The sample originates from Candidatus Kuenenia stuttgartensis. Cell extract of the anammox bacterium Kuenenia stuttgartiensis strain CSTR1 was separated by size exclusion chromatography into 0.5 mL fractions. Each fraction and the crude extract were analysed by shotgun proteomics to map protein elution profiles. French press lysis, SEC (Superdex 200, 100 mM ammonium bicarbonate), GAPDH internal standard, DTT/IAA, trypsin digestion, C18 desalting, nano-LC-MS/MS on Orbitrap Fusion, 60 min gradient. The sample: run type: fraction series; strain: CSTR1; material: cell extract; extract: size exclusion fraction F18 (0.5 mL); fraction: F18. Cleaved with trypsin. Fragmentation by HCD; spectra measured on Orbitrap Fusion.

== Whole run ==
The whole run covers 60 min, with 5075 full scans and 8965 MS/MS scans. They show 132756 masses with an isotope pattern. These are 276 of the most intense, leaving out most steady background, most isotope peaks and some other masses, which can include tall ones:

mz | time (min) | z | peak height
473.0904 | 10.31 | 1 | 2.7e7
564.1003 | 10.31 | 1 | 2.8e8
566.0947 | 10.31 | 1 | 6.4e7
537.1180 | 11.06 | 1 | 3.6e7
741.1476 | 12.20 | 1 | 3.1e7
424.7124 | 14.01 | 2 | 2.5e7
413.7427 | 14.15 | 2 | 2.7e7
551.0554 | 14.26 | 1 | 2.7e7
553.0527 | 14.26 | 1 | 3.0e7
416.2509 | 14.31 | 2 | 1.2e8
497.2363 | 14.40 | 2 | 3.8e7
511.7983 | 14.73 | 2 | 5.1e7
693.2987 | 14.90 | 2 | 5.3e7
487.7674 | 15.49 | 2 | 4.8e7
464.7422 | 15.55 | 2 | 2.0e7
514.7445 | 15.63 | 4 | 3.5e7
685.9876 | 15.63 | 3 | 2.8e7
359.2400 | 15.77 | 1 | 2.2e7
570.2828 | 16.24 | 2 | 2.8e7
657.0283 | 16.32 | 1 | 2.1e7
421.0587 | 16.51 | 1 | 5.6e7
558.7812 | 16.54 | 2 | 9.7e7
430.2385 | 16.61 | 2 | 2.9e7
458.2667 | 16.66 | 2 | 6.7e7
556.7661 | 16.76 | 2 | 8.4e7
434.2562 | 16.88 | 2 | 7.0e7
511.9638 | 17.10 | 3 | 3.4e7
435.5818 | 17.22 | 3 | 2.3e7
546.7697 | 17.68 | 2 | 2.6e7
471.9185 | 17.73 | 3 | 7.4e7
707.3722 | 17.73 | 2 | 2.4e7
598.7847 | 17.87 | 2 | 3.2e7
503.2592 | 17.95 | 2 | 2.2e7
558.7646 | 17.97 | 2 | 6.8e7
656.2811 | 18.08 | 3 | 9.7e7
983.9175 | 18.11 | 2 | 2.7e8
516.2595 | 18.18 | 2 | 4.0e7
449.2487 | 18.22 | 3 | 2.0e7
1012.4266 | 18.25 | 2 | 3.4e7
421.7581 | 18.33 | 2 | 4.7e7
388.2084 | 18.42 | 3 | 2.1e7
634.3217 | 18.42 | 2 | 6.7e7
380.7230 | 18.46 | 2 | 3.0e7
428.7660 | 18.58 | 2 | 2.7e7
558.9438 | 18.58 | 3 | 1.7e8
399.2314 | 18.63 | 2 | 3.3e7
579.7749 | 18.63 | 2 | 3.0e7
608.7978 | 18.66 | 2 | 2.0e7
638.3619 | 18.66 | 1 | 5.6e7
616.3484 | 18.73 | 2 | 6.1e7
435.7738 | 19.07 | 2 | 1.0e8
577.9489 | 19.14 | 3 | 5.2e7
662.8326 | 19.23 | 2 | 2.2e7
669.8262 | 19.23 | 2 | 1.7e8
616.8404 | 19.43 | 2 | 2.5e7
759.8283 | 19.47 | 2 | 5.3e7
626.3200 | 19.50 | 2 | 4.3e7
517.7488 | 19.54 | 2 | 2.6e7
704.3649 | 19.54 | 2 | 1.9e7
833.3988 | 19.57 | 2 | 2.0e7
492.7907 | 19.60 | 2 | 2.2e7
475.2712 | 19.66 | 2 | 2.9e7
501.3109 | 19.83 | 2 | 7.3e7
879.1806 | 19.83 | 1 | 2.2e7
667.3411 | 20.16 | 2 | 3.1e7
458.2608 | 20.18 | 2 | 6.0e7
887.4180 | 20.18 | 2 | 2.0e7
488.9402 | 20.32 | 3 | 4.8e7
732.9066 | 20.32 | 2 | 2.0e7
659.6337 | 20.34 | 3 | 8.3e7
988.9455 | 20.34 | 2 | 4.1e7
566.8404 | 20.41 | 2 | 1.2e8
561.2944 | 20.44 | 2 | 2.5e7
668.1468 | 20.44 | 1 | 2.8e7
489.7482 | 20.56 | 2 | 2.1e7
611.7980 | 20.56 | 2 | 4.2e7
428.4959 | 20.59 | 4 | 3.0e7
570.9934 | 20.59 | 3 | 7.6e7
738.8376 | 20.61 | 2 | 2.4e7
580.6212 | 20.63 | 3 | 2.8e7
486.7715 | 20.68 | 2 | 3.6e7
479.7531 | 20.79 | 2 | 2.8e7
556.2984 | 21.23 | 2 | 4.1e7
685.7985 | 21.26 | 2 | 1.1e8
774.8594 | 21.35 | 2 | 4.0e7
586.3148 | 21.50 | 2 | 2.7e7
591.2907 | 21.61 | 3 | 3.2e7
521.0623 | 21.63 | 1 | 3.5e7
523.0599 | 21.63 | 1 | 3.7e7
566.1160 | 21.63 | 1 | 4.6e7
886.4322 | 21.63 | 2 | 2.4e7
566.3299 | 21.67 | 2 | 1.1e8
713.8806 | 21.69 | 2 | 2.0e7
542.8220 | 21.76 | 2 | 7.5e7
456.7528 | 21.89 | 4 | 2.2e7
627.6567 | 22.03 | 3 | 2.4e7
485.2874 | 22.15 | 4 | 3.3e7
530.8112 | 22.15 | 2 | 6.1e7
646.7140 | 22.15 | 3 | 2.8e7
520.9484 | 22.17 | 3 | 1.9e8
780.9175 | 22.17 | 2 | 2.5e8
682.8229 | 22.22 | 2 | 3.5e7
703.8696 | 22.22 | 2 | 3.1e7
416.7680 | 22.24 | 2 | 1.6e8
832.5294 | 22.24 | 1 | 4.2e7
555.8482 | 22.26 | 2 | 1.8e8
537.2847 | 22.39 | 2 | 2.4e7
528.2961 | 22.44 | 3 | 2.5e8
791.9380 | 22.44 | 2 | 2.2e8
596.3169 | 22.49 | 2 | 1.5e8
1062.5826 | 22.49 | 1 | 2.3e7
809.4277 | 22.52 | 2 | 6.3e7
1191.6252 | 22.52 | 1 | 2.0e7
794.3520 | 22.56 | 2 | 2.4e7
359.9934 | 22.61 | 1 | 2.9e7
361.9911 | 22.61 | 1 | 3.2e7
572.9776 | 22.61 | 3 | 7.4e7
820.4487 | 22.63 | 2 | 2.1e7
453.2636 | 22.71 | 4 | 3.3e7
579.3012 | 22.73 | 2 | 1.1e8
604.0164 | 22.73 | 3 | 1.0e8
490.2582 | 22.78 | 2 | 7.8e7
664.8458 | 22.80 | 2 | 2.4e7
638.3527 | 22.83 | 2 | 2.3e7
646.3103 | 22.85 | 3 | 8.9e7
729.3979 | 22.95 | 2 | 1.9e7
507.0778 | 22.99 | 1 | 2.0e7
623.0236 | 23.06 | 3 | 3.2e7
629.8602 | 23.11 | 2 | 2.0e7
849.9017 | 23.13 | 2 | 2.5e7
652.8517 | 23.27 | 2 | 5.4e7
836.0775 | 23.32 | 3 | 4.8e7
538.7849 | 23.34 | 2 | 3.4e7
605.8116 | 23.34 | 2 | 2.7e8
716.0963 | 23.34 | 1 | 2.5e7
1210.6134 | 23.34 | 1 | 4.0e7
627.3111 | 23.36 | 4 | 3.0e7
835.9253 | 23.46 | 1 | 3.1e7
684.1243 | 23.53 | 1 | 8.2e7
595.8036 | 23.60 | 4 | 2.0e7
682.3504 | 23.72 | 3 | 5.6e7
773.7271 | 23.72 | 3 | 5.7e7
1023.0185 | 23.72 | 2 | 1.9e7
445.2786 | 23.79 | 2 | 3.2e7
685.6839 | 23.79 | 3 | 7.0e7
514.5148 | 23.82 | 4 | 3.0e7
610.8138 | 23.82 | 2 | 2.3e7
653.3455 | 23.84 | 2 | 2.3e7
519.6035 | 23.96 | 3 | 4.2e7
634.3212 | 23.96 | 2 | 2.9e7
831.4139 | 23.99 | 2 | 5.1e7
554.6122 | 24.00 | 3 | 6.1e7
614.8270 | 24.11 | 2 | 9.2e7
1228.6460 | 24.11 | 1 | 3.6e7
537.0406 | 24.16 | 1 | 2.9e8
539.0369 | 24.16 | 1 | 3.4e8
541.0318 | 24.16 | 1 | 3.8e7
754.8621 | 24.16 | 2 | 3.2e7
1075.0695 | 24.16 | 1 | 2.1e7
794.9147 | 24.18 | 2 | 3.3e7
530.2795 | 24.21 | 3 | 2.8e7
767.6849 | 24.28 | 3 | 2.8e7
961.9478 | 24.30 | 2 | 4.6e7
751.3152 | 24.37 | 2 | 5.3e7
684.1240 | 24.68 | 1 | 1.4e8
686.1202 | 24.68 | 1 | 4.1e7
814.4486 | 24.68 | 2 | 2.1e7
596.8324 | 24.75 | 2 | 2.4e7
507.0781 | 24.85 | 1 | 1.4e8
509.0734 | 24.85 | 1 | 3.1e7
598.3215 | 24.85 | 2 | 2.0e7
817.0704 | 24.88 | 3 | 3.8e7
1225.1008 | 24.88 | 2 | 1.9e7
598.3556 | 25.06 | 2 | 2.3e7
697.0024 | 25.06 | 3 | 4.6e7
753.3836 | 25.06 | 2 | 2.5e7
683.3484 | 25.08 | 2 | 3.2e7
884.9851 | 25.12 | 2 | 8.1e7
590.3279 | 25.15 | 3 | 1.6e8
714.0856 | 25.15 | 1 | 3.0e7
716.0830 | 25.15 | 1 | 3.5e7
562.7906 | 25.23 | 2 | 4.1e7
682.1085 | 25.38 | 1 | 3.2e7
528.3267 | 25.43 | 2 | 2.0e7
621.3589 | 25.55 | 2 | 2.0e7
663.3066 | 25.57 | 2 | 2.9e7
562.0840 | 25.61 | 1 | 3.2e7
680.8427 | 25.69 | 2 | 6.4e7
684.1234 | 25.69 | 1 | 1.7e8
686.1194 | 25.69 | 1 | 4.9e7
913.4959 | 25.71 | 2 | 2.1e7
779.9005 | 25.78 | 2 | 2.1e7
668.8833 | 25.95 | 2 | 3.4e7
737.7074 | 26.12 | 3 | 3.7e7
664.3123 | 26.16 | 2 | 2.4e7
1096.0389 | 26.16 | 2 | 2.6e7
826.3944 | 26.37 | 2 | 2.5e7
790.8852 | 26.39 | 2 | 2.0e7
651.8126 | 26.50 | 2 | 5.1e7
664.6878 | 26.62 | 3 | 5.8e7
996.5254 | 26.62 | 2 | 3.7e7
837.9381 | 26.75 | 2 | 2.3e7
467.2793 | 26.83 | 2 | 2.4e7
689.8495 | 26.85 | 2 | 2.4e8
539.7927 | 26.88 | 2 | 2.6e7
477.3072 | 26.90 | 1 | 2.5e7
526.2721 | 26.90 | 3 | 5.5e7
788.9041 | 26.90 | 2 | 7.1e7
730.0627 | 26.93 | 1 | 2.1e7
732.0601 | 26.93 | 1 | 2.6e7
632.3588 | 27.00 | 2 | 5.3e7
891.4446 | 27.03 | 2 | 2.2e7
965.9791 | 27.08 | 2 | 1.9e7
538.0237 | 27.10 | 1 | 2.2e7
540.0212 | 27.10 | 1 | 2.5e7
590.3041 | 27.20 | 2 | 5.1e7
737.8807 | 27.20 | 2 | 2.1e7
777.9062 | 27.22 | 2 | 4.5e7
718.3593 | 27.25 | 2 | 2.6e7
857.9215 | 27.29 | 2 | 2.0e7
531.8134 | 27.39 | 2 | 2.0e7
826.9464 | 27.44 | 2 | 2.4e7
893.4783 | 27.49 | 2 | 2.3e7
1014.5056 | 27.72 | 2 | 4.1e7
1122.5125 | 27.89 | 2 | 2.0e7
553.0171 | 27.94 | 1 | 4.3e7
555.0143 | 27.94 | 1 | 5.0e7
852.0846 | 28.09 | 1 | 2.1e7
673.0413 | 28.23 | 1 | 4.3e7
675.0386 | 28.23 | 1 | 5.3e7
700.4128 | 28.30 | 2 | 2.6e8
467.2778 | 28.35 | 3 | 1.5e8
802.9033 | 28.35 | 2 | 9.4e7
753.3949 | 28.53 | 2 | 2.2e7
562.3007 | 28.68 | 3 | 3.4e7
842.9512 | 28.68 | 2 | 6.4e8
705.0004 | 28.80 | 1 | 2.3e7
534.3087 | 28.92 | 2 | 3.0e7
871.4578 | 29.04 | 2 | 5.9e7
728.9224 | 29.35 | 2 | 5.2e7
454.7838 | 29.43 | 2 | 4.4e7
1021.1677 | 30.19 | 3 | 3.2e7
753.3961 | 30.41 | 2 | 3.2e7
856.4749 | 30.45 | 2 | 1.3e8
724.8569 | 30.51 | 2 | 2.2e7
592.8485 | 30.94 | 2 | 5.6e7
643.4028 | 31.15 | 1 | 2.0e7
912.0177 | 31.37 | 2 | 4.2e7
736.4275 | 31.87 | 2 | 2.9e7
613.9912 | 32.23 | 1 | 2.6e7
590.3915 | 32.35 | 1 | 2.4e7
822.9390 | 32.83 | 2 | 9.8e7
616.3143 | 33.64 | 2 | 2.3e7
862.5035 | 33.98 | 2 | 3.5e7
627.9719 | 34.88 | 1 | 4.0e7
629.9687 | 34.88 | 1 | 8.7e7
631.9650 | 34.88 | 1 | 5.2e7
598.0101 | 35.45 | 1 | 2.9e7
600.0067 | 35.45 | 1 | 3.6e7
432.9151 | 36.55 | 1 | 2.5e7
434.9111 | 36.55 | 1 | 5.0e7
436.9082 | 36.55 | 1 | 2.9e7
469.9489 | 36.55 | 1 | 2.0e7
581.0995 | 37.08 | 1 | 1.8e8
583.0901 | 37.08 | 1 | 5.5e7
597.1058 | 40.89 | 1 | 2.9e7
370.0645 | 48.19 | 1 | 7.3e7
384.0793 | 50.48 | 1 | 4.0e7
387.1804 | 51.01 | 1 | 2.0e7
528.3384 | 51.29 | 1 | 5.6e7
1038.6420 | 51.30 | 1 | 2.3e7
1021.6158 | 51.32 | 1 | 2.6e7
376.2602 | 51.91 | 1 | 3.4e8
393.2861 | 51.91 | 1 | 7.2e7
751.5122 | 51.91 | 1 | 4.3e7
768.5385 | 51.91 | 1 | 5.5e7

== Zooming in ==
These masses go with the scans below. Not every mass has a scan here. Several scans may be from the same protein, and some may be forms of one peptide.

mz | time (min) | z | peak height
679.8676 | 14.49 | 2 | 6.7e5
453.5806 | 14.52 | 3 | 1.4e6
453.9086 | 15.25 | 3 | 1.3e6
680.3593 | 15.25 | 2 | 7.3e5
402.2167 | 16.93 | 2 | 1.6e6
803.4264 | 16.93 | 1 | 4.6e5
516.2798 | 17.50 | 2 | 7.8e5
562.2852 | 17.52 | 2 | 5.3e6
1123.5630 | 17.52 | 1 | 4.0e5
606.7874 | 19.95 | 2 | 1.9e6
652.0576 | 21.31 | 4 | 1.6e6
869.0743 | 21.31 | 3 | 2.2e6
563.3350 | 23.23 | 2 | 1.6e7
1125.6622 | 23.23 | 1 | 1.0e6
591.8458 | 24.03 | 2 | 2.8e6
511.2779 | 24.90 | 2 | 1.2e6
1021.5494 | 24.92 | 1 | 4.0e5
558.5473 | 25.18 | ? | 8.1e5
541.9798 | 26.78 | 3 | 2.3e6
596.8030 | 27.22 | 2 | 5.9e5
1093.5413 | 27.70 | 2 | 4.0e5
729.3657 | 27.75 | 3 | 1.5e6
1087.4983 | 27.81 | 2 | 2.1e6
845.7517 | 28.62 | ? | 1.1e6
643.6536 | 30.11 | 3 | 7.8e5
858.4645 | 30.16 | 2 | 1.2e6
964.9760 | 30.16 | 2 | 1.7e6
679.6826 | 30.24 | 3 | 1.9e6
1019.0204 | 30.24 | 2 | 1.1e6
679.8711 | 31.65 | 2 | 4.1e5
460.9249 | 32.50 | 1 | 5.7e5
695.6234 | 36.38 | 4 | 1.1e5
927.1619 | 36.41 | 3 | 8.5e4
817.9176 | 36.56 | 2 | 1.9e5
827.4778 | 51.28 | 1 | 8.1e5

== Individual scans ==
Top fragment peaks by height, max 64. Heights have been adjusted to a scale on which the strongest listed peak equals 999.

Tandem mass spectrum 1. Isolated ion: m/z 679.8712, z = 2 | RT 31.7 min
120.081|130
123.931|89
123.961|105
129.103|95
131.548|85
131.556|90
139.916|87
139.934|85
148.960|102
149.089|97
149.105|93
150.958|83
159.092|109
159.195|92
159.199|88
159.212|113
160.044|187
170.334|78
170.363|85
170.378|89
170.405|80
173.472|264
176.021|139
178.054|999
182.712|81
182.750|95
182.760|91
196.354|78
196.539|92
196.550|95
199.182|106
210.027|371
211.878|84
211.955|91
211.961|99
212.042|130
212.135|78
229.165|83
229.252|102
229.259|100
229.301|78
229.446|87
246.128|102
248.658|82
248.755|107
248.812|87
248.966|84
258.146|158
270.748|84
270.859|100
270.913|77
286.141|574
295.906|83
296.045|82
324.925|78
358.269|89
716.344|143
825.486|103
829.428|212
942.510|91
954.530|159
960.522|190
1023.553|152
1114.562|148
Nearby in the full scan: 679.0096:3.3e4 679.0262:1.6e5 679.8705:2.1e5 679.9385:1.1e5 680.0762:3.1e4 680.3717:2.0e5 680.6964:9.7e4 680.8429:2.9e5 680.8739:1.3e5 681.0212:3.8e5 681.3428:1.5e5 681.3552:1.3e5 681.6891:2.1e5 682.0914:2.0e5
Candidate sequences:
#1 DGLIANKIEC(cam)IL (0.85)
Source protein: Homoserine dehydrogenase (hom, Q1Q4Z4, Kuenenia stuttgartiensis)
Fragment matches:
b3	286.14
y8	960.52
b9	954.53
a3	258.15
b10	1114.56
b8	825.49
y8-H2O	942.51

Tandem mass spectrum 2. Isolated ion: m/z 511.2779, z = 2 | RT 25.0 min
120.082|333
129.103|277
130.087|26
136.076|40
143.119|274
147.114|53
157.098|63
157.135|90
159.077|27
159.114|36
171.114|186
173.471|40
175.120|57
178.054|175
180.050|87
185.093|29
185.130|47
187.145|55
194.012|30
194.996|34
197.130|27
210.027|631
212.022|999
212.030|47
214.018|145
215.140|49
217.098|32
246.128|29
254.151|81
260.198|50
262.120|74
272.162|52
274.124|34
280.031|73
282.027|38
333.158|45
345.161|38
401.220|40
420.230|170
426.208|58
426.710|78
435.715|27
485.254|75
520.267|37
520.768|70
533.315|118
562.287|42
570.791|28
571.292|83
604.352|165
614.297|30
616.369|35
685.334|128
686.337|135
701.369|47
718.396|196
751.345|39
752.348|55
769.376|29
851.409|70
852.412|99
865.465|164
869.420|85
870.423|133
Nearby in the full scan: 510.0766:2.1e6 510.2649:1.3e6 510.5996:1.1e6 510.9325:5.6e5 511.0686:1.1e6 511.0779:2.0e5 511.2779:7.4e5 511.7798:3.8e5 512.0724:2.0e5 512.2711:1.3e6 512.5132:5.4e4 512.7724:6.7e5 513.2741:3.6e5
Candidate sequences:
#1 GVFNAIC(cam)IK (0.99)
Source protein: Homoserine dehydrogenase (hom, Q1Q4Z4, Kuenenia stuttgartiensis)
Fragment matches:
F immonium	120.08
a2	129.10
y6	718.40
y3	420.23
y5	604.35
y7	865.47
y4	533.32
b2	157.10
y1	147.11
y2	260.20
y6-NH3	701.37
int FNA	333.16
int AIC(cam)	345.16
y1-NH3	130.09

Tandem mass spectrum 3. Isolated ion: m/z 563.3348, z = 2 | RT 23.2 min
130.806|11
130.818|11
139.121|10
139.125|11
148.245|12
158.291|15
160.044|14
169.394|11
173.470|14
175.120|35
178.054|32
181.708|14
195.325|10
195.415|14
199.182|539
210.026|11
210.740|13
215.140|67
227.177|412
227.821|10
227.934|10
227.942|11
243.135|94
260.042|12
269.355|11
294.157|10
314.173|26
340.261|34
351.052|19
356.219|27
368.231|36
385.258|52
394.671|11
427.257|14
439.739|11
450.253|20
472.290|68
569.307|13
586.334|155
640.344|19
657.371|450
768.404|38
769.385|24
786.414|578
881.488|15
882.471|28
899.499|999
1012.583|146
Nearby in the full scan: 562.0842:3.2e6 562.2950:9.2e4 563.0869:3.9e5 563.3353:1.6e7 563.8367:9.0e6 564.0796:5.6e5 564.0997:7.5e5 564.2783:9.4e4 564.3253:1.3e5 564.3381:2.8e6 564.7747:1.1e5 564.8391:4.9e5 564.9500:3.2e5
Candidate sequences:
#1 ILLEANSPLR (0.99)
Source protein: Homoserine dehydrogenase (hom, Q1Q4Z4, Kuenenia stuttgartiensis)
Fragment matches:
y8	899.50
y7	786.41
a2	199.18
y6	657.37
b2	227.18
y5	586.33
y9	1012.58
int LE	243.14
y4	472.29
int LE-CO	215.14
y3	385.26
y7-H2O	768.40
y3-NH3	368.23
y1	175.12
b3	340.26
y8-NH3	882.47
int LLE	356.22
int LEA	314.17
y7-NH3	769.39
y8 2+	450.25
y6-NH3	640.34
y8-H2O	881.49
int LLEA	427.26
y5-NH3	569.31

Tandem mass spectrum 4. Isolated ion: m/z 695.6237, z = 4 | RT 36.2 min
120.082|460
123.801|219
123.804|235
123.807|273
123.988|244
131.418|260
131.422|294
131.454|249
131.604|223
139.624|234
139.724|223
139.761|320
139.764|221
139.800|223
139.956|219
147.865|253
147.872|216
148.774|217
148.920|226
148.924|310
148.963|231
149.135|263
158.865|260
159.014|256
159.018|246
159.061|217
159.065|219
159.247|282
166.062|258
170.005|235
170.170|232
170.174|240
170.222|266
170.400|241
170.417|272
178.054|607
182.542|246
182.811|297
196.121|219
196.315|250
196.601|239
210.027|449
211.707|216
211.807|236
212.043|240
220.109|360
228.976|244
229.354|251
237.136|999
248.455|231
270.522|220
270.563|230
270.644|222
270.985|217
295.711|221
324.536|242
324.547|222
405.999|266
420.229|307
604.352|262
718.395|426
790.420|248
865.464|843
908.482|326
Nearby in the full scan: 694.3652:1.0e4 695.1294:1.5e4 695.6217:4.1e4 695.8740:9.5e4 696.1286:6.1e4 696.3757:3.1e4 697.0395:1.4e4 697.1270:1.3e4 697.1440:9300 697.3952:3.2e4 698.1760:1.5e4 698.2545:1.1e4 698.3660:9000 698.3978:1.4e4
Relative to scan 2, the neutral mass is about 1757.92 Da heavier. Recurring here: scan 2's y3, y5, y6 and y7.
Candidate sequences:
#1 VHPTLLPHEHPLSSVNGVFNAIC(cam)IK (0.90)
Source protein: Homoserine dehydrogenase (hom, Q1Q4Z4, Kuenenia stuttgartiensis)
Fragment matches:
b2	237.14
y7	865.46
F immonium	120.08
y6	718.40
b17 2+	908.48
y3	420.23
y5	604.35

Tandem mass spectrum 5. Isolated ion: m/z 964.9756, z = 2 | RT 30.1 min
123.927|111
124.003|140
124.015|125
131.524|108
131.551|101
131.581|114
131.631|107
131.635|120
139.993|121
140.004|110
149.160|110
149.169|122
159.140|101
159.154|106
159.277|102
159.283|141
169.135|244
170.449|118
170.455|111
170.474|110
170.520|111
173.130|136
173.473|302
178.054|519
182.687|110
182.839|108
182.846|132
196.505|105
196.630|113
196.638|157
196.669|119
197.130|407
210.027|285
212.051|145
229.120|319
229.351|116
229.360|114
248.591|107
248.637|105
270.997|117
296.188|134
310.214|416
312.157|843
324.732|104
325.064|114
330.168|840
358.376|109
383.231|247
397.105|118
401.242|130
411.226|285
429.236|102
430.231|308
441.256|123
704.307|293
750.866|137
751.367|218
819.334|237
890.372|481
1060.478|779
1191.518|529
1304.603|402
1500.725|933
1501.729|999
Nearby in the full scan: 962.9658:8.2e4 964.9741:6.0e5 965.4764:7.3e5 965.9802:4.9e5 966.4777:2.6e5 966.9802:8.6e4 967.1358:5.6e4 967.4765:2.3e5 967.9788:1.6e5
Candidate sequences:
#1 LDTVPVLMGIADC(cam)NPDAK (0.99)
Source protein: Homoserine dehydrogenase (hom, Q1Q4Z4, Kuenenia stuttgartiensis)
Fragment matches:
y14 13C	1501.73
y14	1500.73
b3-H2O	312.16
b3	330.17
y10	1060.48
y11	1191.52
y8	890.37
int PVL	310.21
int VP	197.13
y12	1304.60
b2	229.12
y4	430.23
y6	704.31
b4-H2O	411.23
int VP-CO	169.14
y7	819.33
y14 2+ 13C	751.37
y14 2+	750.87
a4	401.24
int PVLM	441.26
b4	429.24

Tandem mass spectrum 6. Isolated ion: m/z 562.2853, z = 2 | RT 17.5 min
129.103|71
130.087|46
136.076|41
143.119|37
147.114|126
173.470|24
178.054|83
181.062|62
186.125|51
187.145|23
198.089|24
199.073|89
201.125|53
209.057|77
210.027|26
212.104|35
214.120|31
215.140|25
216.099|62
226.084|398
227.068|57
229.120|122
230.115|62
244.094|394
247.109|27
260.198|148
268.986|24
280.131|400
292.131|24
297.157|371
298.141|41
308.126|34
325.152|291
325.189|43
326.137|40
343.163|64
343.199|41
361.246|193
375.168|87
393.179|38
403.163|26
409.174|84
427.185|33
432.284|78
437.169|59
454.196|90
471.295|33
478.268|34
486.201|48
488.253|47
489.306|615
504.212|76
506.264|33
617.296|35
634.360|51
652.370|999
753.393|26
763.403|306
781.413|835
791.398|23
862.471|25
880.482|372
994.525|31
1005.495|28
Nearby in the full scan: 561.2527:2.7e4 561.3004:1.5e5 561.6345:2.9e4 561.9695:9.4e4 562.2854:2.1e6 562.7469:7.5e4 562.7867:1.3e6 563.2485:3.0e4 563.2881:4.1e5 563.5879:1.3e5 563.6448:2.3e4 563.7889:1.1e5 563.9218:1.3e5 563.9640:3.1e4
Candidate sequences:
#1 ENVEYGATLK (0.99)
Source protein: Homoserine dehydrogenase (hom, Q1Q4Z4, Kuenenia stuttgartiensis)
Fragment matches:
y6	652.37
y7	781.41
y5	489.31
b2-H2O	226.08
b2	244.09
y8	880.48
y7-H2O	763.40
b3-H2O	325.15
y3	361.25
y2	260.20
y1	147.11
int VE	229.12
b4-H2O	454.20
y4	432.28
y1-H2O	129.10
b3	343.16
a2	216.10
int GAT	230.12
b2-NH3	227.07
int VE-CO	201.13
int NV-CO	186.13
y6-H2O	634.36
y1-NH3	130.09
Y immonium	136.08
int GATL	343.20
b3-NH3	326.14
int YGAT	393.18
int GAT-H2O	212.10
y5-H2O	471.30
y9	994.53
int NV	214.12
y8-H2O	862.47
int TL	215.14
int YGA	292.13
int TL-CO	187.15

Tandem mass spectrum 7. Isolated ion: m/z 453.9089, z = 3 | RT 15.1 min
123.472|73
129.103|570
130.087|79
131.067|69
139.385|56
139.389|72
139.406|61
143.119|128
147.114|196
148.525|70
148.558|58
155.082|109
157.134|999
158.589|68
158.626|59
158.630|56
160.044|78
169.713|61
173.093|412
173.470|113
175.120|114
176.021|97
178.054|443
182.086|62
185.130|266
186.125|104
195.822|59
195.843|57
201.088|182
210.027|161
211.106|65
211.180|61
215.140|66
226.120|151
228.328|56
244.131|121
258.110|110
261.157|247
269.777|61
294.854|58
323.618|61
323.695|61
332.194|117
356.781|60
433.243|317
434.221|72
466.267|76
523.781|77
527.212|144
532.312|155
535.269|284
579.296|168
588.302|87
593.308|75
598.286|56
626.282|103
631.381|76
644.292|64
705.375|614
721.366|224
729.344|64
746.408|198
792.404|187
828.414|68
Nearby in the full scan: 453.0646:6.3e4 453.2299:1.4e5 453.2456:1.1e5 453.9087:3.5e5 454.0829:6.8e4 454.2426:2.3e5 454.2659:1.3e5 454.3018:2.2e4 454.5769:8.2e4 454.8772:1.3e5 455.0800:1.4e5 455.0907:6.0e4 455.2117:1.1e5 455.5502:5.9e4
Candidate sequences:
#1 ALEN(deam)GKDVVTANK (0.99)
Source protein: Homoserine dehydrogenase (hom, Q1Q4Z4, Kuenenia stuttgartiensis)
Fragment matches:
a2	157.13
y1-H2O	129.10
y4	433.24
b2	185.13
y2	261.16
y7	746.41
y1	147.11
y11-H2O 2+	579.30
y5	532.31
y2-NH3	244.13
y3	332.19
y11 2+	588.30
y1-NH3	130.09
y10 2+	523.78
y9 2+	466.27
y6	631.38
b8	828.41
b7	729.34

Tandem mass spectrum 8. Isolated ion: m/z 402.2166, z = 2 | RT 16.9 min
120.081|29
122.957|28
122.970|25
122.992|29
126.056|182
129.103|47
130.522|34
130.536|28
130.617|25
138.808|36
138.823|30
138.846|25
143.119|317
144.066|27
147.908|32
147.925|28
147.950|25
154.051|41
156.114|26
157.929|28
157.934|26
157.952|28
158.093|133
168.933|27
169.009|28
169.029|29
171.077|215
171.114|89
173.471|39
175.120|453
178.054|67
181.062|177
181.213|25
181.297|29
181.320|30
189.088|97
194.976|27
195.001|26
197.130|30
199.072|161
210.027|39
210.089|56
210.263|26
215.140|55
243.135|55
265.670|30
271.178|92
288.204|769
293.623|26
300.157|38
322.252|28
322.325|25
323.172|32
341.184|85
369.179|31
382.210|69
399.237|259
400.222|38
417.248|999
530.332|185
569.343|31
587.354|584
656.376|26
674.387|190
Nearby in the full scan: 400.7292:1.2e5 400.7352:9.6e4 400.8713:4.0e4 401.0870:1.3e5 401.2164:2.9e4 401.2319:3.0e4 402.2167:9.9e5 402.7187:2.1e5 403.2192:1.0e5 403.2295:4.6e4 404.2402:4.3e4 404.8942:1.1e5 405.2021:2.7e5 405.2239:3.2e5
Candidate sequences:
#1 ESGLELR (0.99)
Source protein: Homoserine dehydrogenase (hom, Q1Q4Z4, Kuenenia stuttgartiensis)
Fragment matches:
y3	417.25
y2	288.20
y5	587.35
y1	175.12
int GL-CO	143.12
y3-H2O	399.24
y6	674.39
y4	530.33
b2-H2O	199.07
y1-NH3	158.09
a2	189.09
y2-NH3	271.18
int GL	171.11
int LE-CO	215.14
int LE	243.14
int GLE	300.16
y3-NH3	400.22
y5-H2O	569.34
b4-H2O	369.18
y4 2+	265.67
y6-H2O	656.38

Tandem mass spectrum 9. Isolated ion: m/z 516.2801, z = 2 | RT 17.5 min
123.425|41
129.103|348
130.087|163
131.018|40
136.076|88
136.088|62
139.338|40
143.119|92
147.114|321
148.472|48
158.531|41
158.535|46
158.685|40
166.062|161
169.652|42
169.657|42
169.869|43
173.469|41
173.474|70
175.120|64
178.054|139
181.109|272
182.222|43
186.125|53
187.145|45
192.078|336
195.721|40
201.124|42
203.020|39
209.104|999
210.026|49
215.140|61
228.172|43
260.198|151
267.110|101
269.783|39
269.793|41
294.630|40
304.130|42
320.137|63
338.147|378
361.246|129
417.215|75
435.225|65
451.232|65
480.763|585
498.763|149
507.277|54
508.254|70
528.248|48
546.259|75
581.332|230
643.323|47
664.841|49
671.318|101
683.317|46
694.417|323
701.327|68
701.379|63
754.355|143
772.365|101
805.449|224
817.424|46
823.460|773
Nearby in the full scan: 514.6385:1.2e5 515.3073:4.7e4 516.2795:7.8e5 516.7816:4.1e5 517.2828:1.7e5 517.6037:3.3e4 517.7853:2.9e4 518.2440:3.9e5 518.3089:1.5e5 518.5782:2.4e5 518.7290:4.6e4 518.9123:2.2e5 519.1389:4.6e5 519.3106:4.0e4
Candidate sequences:
#1 AHELGYTLK (0.99)
Source protein: Homoserine dehydrogenase (hom, Q1Q4Z4, Kuenenia stuttgartiensis)
Fragment matches:
b2	209.10
y7	823.46
y8 2+	480.76
b3	338.15
y1-H2O	129.10
y6	694.42
y1	147.11
a2	181.11
y5	581.33
y7-H2O	805.45
y1-NH3	130.09
y2	260.20
b7-H2O	754.36
y3	361.25
b7	772.37
int HE	267.11
b6	671.32
Y immonium	136.08
b5	508.25
int LGYT	435.23
b4	451.23
b3-H2O	320.14
int TL	215.14
precursor-H2O 2+	507.28
a6	643.32
int TL-CO	187.15

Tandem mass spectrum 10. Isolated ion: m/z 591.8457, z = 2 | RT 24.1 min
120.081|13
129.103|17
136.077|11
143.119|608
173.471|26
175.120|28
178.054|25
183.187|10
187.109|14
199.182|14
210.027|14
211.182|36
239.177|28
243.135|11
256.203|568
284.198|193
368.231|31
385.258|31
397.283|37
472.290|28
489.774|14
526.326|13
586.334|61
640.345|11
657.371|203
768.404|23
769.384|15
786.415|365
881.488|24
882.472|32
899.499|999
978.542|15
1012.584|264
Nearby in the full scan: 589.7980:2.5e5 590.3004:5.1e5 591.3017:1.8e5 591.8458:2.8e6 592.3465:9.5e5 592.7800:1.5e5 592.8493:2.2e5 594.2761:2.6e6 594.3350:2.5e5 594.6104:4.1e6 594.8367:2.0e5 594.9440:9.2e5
Relative to scan 3, the neutral mass is about 57.02 Da heavier. The peaks in common include scan 3's y1, y3, y4, y5, y6, y7, y8 and y9. Shifted by that mass: that scan's b2 to 284.20, b3 to 397.28.
Candidate sequences:
#1 (cam)-ILLEANSPLR (0.85)
Source protein: Homoserine dehydrogenase (hom, Q1Q4Z4, Kuenenia stuttgartiensis)
Fragment matches:
y8	899.50
a1	143.12
a2	256.20
y7	786.42
y9	1012.58
y6	657.37
b2	284.20
y5	586.33
b3	397.28
y8-NH3	882.47
y3-NH3	368.23
y3	385.26
y4	472.29
y1	175.12
y8-H2O	881.49
y7-H2O	768.40
y7-NH3	769.38
b4	526.33
y6-NH3	640.35
int LE	243.14

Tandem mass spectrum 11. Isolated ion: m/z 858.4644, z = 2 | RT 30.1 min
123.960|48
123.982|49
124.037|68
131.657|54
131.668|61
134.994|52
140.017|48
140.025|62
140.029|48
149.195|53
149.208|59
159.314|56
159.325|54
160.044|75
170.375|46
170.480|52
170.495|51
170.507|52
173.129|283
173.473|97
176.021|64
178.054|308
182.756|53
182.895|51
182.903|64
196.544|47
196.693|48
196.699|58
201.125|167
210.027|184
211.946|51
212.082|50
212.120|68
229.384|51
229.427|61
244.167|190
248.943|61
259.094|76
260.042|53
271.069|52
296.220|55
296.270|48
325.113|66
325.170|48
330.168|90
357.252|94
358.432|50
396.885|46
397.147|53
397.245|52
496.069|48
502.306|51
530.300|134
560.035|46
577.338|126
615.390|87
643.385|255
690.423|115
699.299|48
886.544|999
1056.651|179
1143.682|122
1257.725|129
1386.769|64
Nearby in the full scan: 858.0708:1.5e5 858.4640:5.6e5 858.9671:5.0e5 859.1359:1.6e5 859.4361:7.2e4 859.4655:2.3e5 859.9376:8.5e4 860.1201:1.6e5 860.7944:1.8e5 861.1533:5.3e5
Candidate sequences:
#1 SIEENSGIPVLGYLPK (0.99)
Source protein: Cobyrinate a,c-diamide synthase (cobB, Q1PXP8, Kuenenia stuttgartiensis)
Fragment matches:
y8	886.54
a2	173.13
int PVLGYL	643.39
y2	244.17
y10	1056.65
b2	201.13
int PVLGY	530.30
y12	1257.73
y5	577.34
y11	1143.68
y6	690.42
y3	357.25
b3	330.17
int EE	259.09
y13	1386.77
y4-H2O	502.31
b7-H2O	699.30

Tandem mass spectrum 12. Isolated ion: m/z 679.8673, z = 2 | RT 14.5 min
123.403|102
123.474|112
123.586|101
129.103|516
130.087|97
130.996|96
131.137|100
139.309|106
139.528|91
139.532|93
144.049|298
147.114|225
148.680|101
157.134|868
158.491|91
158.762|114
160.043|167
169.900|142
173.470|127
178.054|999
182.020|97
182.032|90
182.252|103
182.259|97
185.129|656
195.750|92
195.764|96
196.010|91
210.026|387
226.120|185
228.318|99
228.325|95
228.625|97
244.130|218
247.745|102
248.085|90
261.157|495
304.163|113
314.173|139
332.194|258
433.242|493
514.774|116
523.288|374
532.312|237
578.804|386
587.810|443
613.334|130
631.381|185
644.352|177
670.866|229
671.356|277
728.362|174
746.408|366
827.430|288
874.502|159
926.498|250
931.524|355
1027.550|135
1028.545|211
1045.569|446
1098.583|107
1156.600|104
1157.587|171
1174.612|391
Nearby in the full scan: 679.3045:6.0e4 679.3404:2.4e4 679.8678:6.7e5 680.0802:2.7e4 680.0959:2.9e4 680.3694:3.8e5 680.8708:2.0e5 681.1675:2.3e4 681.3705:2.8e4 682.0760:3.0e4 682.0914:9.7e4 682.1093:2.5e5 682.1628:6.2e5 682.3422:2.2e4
Relative to scan 7, the neutral mass is about 0.98 Da lighter. Recurring here: that scan's b2, y1, y2, y3, y4, y5, y6 and y7. Moved by the same mass, divided by the ion's charge: scan 7's b7 to 728.36, b8 to 827.43, y10 2+ to 523.29, y11 2+ to 587.81.
Candidate sequences:
#1 ALENGKDVVTANK (0.99)
Source protein: Homoserine dehydrogenase (hom, Q1Q4Z4, Kuenenia stuttgartiensis)
Fragment matches:
a2	157.13
b2	185.13
y1-H2O	129.10
y2	261.16
y4	433.24
y10	1045.57
y11 2+	587.81
y11	1174.61
y11-H2O 2+	578.80
y10 2+	523.29
y7	746.41
y9	931.52
b8	827.43
precursor-NH3 2+	671.36
y3	332.19
b9	926.50
y5	532.31
precursor-H2O 2+	670.87
y1	147.11
y2-NH3	244.13
y10-NH3	1028.55
y6	631.38
y12 2+	644.35
b7	728.36
y11-NH3	1157.59
y8	874.50
b3	314.17
b10	1027.55
b6	613.33
y10-NH3 2+	514.77
b11	1098.58
y11-H2O	1156.60
y1-NH3	130.09

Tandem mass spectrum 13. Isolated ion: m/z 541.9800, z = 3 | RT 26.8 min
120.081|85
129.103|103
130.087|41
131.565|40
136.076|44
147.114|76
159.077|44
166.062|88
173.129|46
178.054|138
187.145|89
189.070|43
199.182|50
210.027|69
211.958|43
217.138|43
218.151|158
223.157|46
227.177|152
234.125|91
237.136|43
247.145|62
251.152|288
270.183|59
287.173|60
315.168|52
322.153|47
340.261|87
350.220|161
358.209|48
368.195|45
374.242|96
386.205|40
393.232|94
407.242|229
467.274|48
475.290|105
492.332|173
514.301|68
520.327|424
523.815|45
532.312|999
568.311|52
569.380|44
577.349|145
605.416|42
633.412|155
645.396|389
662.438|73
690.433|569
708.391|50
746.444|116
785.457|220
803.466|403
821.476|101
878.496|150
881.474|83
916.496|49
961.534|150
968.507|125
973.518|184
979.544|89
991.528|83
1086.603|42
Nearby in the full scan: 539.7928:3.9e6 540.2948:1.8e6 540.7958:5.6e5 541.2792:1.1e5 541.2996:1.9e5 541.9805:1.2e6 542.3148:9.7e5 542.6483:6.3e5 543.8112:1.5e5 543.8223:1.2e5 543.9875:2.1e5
Candidate sequences:
#1 IHVGIIGMGTIGTGVAK (0.99)
Source protein: Homoserine dehydrogenase (hom, Q1Q4Z4, Kuenenia stuttgartiensis)
Fragment matches:
y6	532.31
b7	690.43
b5	520.33
y9	803.47
y7	645.40
b2	251.15
b4	407.24
y9-H2O	785.46
y11-H2O	973.52
a5	492.33
b3	350.22
y2	218.15
b6	633.41
int II	227.18
b10-H2O	961.53
b9	878.50
y8	746.44
y5	475.29
y1-H2O	129.10
b8	821.48
y4	374.24
y9-H2O 2+	393.23
b10	979.54
y11	991.53
y1	147.11
a7	662.44
y6-H2O	514.30
int VGI	270.18
int GTGV	315.17
int II-CO	199.18
y10-H2O	916.50
a2	223.16
int GT	159.08
int HV	237.14
int GM	189.07
a6	605.42
y12-H2O	1086.60
y1-NH3	130.09

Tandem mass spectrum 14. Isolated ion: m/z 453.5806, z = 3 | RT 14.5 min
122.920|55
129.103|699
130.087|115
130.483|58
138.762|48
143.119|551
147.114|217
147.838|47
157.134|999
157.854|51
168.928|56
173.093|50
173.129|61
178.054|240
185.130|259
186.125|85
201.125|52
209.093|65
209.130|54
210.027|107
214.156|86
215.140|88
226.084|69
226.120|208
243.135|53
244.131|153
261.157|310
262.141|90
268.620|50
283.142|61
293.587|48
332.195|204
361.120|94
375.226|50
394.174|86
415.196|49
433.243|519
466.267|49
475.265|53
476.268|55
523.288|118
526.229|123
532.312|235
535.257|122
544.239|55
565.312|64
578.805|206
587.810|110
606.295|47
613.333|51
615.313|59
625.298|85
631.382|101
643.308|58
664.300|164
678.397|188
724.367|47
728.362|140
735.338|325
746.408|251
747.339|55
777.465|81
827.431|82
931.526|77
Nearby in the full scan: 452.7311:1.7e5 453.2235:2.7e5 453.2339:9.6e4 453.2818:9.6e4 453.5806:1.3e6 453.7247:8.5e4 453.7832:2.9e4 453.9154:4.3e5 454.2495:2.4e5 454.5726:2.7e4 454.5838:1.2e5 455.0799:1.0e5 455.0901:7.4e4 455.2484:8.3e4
Same neutral mass as scan 12, in a different charge state and at about the same time. Recurring here: that scan's y3, y4, y5, y6, y7, y9, y10 2+ and y11 2+.
Candidate sequences:
#1 ALENGKDVVTANK (0.99)
Source protein: Homoserine dehydrogenase (hom, Q1Q4Z4, Kuenenia stuttgartiensis)
Fragment matches:
a2	157.13
y1-H2O	129.10
y4	433.24
y2	261.16
b2	185.13
y7	746.41
y5	532.31
y1	147.11
y11-H2O 2+	578.81
y3	332.20
y2-NH3	244.13
b7	728.36
y10 2+	523.29
y1-NH3	130.09
y11 2+	587.81
y6	631.38
int LE-CO	215.14
int GK	186.13
b8	827.43
y9	931.53
int VT-CO	173.13
int LE	243.14
int VT	201.13
b6	613.33
int TA	173.09
int NGKD	415.20
y9 2+	466.27

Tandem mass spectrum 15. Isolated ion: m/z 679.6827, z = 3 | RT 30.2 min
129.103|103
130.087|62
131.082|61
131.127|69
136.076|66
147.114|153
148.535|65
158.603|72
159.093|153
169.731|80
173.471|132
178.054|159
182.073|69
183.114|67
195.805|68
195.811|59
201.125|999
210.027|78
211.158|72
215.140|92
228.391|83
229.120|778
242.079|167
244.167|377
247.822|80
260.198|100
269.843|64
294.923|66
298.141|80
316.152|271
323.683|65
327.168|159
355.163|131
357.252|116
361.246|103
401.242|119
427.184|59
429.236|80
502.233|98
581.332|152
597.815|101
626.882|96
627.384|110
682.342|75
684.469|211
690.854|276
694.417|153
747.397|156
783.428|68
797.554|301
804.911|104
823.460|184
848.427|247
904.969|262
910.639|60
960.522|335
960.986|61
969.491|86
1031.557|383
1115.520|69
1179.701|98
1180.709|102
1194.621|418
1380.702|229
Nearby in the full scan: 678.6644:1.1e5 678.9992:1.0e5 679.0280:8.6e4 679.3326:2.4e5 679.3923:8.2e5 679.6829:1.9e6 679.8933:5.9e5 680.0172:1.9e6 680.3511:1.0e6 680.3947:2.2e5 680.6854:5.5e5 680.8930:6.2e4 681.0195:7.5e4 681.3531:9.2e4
Against scan 9, the neutral mass is about 1005.48 Da heavier. The peaks in common include scan 9's y1, y2, y3, y5, y6 and y7.
Candidate sequences:
#1 VELSDIWYAHELGYTLK (0.99)
Source protein: Homoserine dehydrogenase (hom, Q1Q4Z4, Kuenenia stuttgartiensis)
Fragment matches:
a2	201.13
b2	229.12
y10	1194.62
y9	1031.56
y8	960.52
y11 2+	690.85
int LSD	316.15
y15 2+	904.97
y14 2+	848.43
y11	1380.70
y7	823.46
y12 2+	747.40
W immonium	159.09
y1	147.11
y6	694.42
y5	581.33
a4	401.24
y13 2+	804.91
y1-H2O	129.10
y3	361.25
y10 2+	597.82
y2	260.20
int SDIW	502.23
int TL	215.14
y16 2+	969.49
b4	429.24
int LSD-H2O	298.14
y11-NH3 2+	682.34
Y immonium	136.08
y1-NH3	130.09
y16-NH3 2+	960.99

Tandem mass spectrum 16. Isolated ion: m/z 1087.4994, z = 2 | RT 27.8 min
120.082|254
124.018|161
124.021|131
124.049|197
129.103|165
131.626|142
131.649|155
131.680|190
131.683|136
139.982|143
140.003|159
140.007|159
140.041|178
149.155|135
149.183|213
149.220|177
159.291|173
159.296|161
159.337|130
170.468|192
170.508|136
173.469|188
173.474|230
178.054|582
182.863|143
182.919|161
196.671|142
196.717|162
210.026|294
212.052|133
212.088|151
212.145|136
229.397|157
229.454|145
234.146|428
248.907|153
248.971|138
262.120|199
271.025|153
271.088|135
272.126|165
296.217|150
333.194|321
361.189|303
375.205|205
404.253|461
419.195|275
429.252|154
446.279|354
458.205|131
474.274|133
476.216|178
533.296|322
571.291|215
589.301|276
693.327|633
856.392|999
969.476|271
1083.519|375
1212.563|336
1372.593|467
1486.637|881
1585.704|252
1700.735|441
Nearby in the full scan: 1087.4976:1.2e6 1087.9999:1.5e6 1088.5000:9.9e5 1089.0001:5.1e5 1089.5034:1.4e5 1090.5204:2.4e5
Candidate sequences:
#1 IGFGVDVNC(cam)ENIYC(cam)EGISK (0.99)
Source protein: Homoserine dehydrogenase (hom, Q1Q4Z4, Kuenenia stuttgartiensis)
Fragment matches:
y7	856.39
y12	1486.64
y6	693.33
y11	1372.59
y4	404.25
y14	1700.74
y2	234.15
y9	1083.52
a5	446.28
y10	1212.56
y5	533.30
int GFGV	361.19
b6	589.30
int FGVD	419.20
y8	969.48
F immonium	120.08
y13	1585.70
b6-H2O	571.29
b4	375.21
int GFG	262.12
y1-H2O	129.10
int GVD	272.13
b5	474.27

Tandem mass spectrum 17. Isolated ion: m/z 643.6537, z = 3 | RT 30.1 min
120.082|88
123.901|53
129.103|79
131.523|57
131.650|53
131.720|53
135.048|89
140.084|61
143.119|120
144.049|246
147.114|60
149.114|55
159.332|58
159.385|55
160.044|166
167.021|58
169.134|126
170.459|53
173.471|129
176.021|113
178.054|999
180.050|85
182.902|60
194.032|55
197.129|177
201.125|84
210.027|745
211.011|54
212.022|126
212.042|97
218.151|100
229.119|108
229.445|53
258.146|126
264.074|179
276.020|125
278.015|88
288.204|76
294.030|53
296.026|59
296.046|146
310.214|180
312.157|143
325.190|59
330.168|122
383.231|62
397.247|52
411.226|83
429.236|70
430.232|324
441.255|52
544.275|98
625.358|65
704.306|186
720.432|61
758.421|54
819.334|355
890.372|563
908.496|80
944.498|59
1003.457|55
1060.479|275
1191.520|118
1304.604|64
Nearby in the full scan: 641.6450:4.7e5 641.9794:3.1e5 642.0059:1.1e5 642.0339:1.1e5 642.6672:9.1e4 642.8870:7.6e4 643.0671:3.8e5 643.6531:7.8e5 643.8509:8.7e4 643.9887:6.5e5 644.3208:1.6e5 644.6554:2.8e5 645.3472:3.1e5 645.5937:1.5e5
The same neutral mass as scan 5, in a different charge state and at about the same time. Shared peaks include scan 5's b4, y4, y6, y7, y8, y10, y11 and y12.
Candidate sequences:
#1 LDTVPVLMGIADC(cam)NPDAK (0.99)
Source protein: Homoserine dehydrogenase (hom, Q1Q4Z4, Kuenenia stuttgartiensis)
Fragment matches:
y8	890.37
y7	819.33
y4	430.23
y10	1060.48
y6	704.31
int PVL	310.21
b3-H2O	312.16
b3	330.17
y11	1191.52
b2	229.12
y2	218.15
y5	544.28
a2	201.13
b4-H2O	411.23
b9-H2O	908.50
y1-H2O	129.10
b4	429.24
b6	625.36
y12	1304.60
b7-H2O	720.43
y1	147.11
y9	1003.46
int TVPV	397.25
int PVLM	441.26

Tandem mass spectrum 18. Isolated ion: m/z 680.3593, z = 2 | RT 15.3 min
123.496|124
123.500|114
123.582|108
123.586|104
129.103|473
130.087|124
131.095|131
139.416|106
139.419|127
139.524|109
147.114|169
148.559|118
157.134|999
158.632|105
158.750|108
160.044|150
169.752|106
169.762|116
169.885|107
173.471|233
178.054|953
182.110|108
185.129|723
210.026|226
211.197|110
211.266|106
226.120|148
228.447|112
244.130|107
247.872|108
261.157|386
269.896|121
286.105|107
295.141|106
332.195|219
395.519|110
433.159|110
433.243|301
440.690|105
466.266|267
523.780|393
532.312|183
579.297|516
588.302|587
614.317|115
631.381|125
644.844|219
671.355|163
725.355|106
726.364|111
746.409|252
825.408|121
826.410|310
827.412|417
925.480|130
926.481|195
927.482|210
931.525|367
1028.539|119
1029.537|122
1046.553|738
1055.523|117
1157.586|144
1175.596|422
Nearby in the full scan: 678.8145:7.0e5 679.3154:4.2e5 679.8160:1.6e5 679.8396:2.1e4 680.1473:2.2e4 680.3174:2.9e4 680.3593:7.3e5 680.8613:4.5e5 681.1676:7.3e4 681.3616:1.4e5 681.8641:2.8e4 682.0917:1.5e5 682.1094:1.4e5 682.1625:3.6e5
Same neutral mass as scan 7, in a different charge state and at about the same time. Recurring here: that scan's y3, y4, y5, y6, y7, y9 2+, y10 2+ and y11 2+.
Candidate sequences:
#1 ALEN(deam)GKDVVTANK (0.99)
Source protein: Homoserine dehydrogenase (hom, Q1Q4Z4, Kuenenia stuttgartiensis)
Fragment matches:
a2	157.13
y10	1046.55
b2	185.13
y11 2+	588.30
y11-H2O 2+	579.30
y1-H2O	129.10
y11	1175.60
y10 2+	523.78
y2	261.16
y9	931.53
y4	433.24
y9 2+	466.27
y7	746.41
y3	332.20
y12 2+	644.84
b9	927.48
y5	532.31
y1	147.11
precursor-H2O 2+	671.36
y11-H2O	1157.59
y6	631.38
y1-NH3	130.09
b10 13C	1029.54
b10	1028.54
b6	614.32
y2-NH3	244.13

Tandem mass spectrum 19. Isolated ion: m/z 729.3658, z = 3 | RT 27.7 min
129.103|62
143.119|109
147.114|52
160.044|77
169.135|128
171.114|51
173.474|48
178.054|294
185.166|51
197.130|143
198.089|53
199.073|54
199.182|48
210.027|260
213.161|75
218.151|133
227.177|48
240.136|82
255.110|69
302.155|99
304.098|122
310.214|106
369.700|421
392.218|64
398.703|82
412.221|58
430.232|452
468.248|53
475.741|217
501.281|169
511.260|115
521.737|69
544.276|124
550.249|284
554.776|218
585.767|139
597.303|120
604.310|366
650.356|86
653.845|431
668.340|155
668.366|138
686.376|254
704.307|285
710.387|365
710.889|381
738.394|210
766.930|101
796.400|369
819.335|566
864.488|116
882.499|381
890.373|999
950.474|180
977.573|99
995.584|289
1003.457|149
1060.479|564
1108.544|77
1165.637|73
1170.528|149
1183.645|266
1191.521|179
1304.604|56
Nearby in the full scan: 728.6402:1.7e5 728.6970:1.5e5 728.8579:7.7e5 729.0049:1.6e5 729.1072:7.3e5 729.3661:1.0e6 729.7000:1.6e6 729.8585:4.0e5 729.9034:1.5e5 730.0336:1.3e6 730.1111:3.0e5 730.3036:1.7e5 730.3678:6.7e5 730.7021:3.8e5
Relative to scan 17, the neutral mass is about 257.14 Da heavier. Shared peaks include scan 17's y5, y6, y7, y8, y9, y10, y11 and y12. Moved by the same mass: scan 17's b4 to 686.38 (b6 here), b6 to 882.50 (b8 here).
Candidate sequences:
#1 EKLDTVPVLMGIADC(cam)NPDAK (0.99)
Source protein: Homoserine dehydrogenase (hom, Q1Q4Z4, Kuenenia stuttgartiensis)
Fragment matches:
y8	890.37
y7	819.34
y10	1060.48
y4	430.23
b8	882.50
b9	995.58
y6	704.31
b11	1183.65
b6	686.38
y11	1191.52
y9	1003.46
int VP	197.13
b6-H2O	668.37
y2	218.15
int VP-CO	169.14
y5	544.28
b8-H2O	864.49
int GI-CO	143.12
int PVL	310.21
int LMG	302.16
b9-H2O	977.57
b2-H2O	240.14
int VL	213.16
b11-H2O	1165.64
y10-H2O 2+	521.74
b7 2+	392.22
y1-H2O	129.10
y4-H2O	412.22
y12	1304.60
b4-H2O	468.25
y1	147.11
int VL-CO	185.17
int GI	171.11

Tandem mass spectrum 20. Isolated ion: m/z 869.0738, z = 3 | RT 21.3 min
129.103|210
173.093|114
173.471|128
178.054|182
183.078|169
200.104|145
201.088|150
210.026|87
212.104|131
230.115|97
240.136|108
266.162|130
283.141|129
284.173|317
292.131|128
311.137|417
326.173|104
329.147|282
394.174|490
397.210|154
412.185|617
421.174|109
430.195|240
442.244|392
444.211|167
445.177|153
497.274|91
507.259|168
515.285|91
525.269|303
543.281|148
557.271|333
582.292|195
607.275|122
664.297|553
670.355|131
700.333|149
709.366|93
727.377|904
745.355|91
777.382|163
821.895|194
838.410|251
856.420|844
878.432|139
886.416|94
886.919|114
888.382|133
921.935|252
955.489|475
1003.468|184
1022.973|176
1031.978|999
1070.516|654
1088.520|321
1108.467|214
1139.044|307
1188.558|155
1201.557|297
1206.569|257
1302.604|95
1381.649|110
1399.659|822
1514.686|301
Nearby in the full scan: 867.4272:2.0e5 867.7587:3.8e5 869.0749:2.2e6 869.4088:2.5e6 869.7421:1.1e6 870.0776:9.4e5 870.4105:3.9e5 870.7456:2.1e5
Candidate sequences:
#1 EAQTLGYAEKDPTMDVEGIDSAHK (0.99)
Source protein: Homoserine dehydrogenase (hom, Q1Q4Z4, Kuenenia stuttgartiensis)
Fragment matches:
y19 2+	1031.98
y7	727.38
y8	856.42
y13	1399.66
y10	1070.52
b4-H2O	412.19
y9	955.49
b3-H2O	311.14
y4	442.24
y5	557.27
y20 2+	1088.52
y2	284.17
y21 2+	1139.04
b5-H2O	525.27
y14	1514.69
y11	1201.56
b3	329.15
b11	1206.57
y17 2+	921.94
y8-H2O	838.41
b4	430.20
y1-H2O	129.10
b6-H2O	582.29
y15 2+	821.90
y18 2+	1003.47
y19-H2O 2+	1022.97
b2-H2O	183.08
int AEKD	444.21
b11-H2O	1188.56
int DPTM	445.18
b2	201.09
y13 2+	700.33
b5	543.28
int AQ	200.10
y6	670.36
int QT-H2O	212.10
y2-H2O	266.16
int GYA	292.13
y16 2+ 13C	886.92
a2	173.09
y13-H2O	1381.65
int GYAE	421.17
int QT	230.12
y12	1302.60
y16 2+	886.42
y7-H2O	709.37
b7-H2O	745.36
a5	515.29

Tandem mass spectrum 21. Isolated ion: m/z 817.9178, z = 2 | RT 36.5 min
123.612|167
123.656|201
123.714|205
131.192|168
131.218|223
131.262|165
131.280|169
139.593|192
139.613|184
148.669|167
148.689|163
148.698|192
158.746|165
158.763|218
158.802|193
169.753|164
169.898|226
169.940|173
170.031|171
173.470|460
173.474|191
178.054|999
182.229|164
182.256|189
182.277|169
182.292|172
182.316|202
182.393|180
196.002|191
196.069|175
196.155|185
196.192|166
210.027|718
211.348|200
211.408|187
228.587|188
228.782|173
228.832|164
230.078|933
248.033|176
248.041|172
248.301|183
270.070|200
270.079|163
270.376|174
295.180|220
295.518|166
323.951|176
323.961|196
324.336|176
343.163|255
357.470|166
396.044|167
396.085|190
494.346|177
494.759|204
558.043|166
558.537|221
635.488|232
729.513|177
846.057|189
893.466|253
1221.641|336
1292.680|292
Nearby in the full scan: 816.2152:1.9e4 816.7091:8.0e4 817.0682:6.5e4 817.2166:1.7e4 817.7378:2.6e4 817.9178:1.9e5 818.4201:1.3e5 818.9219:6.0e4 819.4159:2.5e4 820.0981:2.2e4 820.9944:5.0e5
Candidate sequences:
#1 DNIANTLFEELVEK (0.90)
Source protein: Lysine--tRNA ligase (lysS, Q1Q3B8, Kuenenia stuttgartiensis)
Fragment matches:
b2	230.08
y10	1221.64
y11	1292.68
b3	343.16
y7	893.47

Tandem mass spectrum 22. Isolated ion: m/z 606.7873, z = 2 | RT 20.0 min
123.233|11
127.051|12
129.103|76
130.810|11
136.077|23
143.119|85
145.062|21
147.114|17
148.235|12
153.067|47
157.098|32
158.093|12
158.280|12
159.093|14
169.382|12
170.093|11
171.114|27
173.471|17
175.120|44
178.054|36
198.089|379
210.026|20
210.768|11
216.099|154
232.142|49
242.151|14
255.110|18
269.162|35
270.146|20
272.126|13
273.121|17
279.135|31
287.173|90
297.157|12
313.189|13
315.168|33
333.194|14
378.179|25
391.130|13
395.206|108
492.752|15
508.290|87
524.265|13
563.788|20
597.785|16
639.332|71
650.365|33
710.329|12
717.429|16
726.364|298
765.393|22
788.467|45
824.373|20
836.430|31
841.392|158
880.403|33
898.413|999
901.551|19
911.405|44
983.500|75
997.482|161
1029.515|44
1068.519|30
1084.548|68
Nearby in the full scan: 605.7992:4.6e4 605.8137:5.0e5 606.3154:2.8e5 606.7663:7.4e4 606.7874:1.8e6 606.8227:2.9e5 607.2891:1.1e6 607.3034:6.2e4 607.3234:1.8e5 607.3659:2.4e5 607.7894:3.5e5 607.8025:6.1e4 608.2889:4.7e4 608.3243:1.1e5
Candidate sequences:
#1 GSAVGDSMIYGR (0.99)
Source protein: Homoserine dehydrogenase (hom, Q1Q4Z4, Kuenenia stuttgartiensis)
Fragment matches:
y8	898.41
b3-H2O	198.09
y6	726.36
y9	997.48
y7	841.39
b3	216.10
y3	395.21
a4	287.17
y4	508.29
int AV-CO	143.12
int VG-CO	129.10
y5	639.33
y2	232.14
y1	175.12
y8-H2O	880.40
b4	315.17
int VG	157.10
y10	1068.52
int AV	171.11
y3-NH3	378.18
Y immonium	136.08
b2	145.06
y7-NH3	824.37
precursor-H2O 2+	597.79
int VGD	272.13
int GDSM	391.13
y1-NH3	158.09
b2-H2O	127.05
b4-H2O	297.16

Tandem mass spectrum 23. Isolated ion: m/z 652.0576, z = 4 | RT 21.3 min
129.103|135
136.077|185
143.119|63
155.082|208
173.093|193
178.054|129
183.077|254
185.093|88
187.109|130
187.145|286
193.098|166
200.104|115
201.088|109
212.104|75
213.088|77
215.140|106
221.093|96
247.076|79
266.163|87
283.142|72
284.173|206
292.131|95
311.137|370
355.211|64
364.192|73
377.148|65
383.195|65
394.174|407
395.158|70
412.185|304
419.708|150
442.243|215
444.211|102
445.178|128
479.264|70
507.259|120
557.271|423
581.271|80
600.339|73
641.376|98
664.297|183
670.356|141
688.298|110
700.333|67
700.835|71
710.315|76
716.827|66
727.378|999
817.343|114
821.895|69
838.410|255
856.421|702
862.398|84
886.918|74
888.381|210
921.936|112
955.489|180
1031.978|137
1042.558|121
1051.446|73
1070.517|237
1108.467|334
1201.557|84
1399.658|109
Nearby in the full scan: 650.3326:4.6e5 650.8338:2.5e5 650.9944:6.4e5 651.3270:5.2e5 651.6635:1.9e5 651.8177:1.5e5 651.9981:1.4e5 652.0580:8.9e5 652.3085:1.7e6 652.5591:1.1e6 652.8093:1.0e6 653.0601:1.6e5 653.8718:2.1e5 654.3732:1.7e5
Same neutral mass as scan 20, in a different charge state and at about the same time. Shared peaks include scan 20's y9, y10, y11, y13, y13 2+, y15 2+, y17 2+ and y19 2+.
Candidate sequences:
#1 EAQTLGYAEKDPTMDVEGIDSAHK (0.99)
Source protein: Homoserine dehydrogenase (hom, Q1Q4Z4, Kuenenia stuttgartiensis)
Fragment matches:
y7	727.38
y8	856.42
y5	557.27
b3-H2O	311.14
b4-H2O	412.19
int TL-CO	187.15
y8-H2O	838.41
b2-H2O	183.08
y10	1070.52
y4	442.24
y2	284.17
a2	173.09
Y immonium	136.08
y9	955.49
int GY-CO	193.10
y8-H2O 2+	419.71
y6	670.36
y19 2+	1031.98
y1-H2O	129.10
int DPTM	445.18
int AQ	200.10
y17 2+	921.94
y13	1399.66
b2	201.09
int TL	215.14
int AEKD	444.21
int GY	221.09
int GYA	292.13
int DP-CO	185.09
y2-H2O	266.16
y11	1201.56
int MD	247.08
int DP	213.09
y7 2+	364.19
y13 2+ 13C	700.84
y15 2+	821.90
y13 2+	700.33
y3	355.21

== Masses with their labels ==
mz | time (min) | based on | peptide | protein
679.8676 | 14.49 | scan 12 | ALENGKDVVTANK | hom
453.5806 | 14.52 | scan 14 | ALENGKDVVTANK | hom
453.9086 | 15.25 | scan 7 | ALEN(deam)GKDVVTANK | hom
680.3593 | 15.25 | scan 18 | ALEN(deam)GKDVVTANK | hom
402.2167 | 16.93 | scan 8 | ESGLELR | hom
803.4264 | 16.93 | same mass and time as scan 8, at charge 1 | ESGLELR | hom
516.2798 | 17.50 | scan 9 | AHELGYTLK | hom
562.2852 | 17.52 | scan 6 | ENVEYGATLK | hom
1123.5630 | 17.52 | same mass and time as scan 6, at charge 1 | ENVEYGATLK | hom
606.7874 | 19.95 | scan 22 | GSAVGDSMIYGR | hom
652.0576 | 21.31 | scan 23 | EAQTLGYAEKDPTMDVEGIDSAHK | hom
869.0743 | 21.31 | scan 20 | EAQTLGYAEKDPTMDVEGIDSAHK | hom
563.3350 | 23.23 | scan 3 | ILLEANSPLR | hom
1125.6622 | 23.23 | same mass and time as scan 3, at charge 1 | ILLEANSPLR | hom
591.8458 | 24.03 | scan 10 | (cam)-ILLEANSPLR | hom
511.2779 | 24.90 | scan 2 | GVFNAIC(cam)IK | hom
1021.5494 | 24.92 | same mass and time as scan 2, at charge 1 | GVFNAIC(cam)IK | hom
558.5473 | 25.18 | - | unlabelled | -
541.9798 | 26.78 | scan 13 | IHVGIIGMGTIGTGVAK | hom
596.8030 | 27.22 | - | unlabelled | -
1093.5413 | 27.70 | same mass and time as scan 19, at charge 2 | EKLDTVPVLMGIADC(cam)NPDAK | hom
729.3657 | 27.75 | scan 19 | EKLDTVPVLMGIADC(cam)NPDAK | hom
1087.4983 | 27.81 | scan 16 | IGFGVDVNC(cam)ENIYC(cam)EGISK | hom
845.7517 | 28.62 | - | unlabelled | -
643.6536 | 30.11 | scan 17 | LDTVPVLMGIADC(cam)NPDAK | hom
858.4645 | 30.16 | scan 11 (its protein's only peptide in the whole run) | SIEENSGIPVLGYLPK | cobB (rests on one peptide)
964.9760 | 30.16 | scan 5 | LDTVPVLMGIADC(cam)NPDAK | hom
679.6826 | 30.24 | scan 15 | VELSDIWYAHELGYTLK | hom
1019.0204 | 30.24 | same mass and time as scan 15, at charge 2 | VELSDIWYAHELGYTLK | hom
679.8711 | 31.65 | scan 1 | DGLIANKIEC(cam)IL | hom
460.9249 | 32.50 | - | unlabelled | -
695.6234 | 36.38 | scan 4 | VHPTLLPHEHPLSSVNGVFNAIC(cam)IK | hom
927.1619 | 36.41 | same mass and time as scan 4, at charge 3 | VHPTLLPHEHPLSSVNGVFNAIC(cam)IK | hom
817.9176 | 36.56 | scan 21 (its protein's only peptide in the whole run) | DNIANTLFEELVEK | lysS (rests on one peptide)
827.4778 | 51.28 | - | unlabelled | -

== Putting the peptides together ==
- Scans 1, 2, 3, 4, 5, 6, 7, 8, 9, 10, 12, 13, 14, 15, 16, 17, 18, 19, 20, 22 and 23: 15 peptides of Homoserine dehydrogenase (hom, Q1Q4Z4, Kuenenia stuttgartiensis). These scans cover residues 4-50, 94-106, 145-156, 173-206, 213-248 and 257-300 of its 431 residues.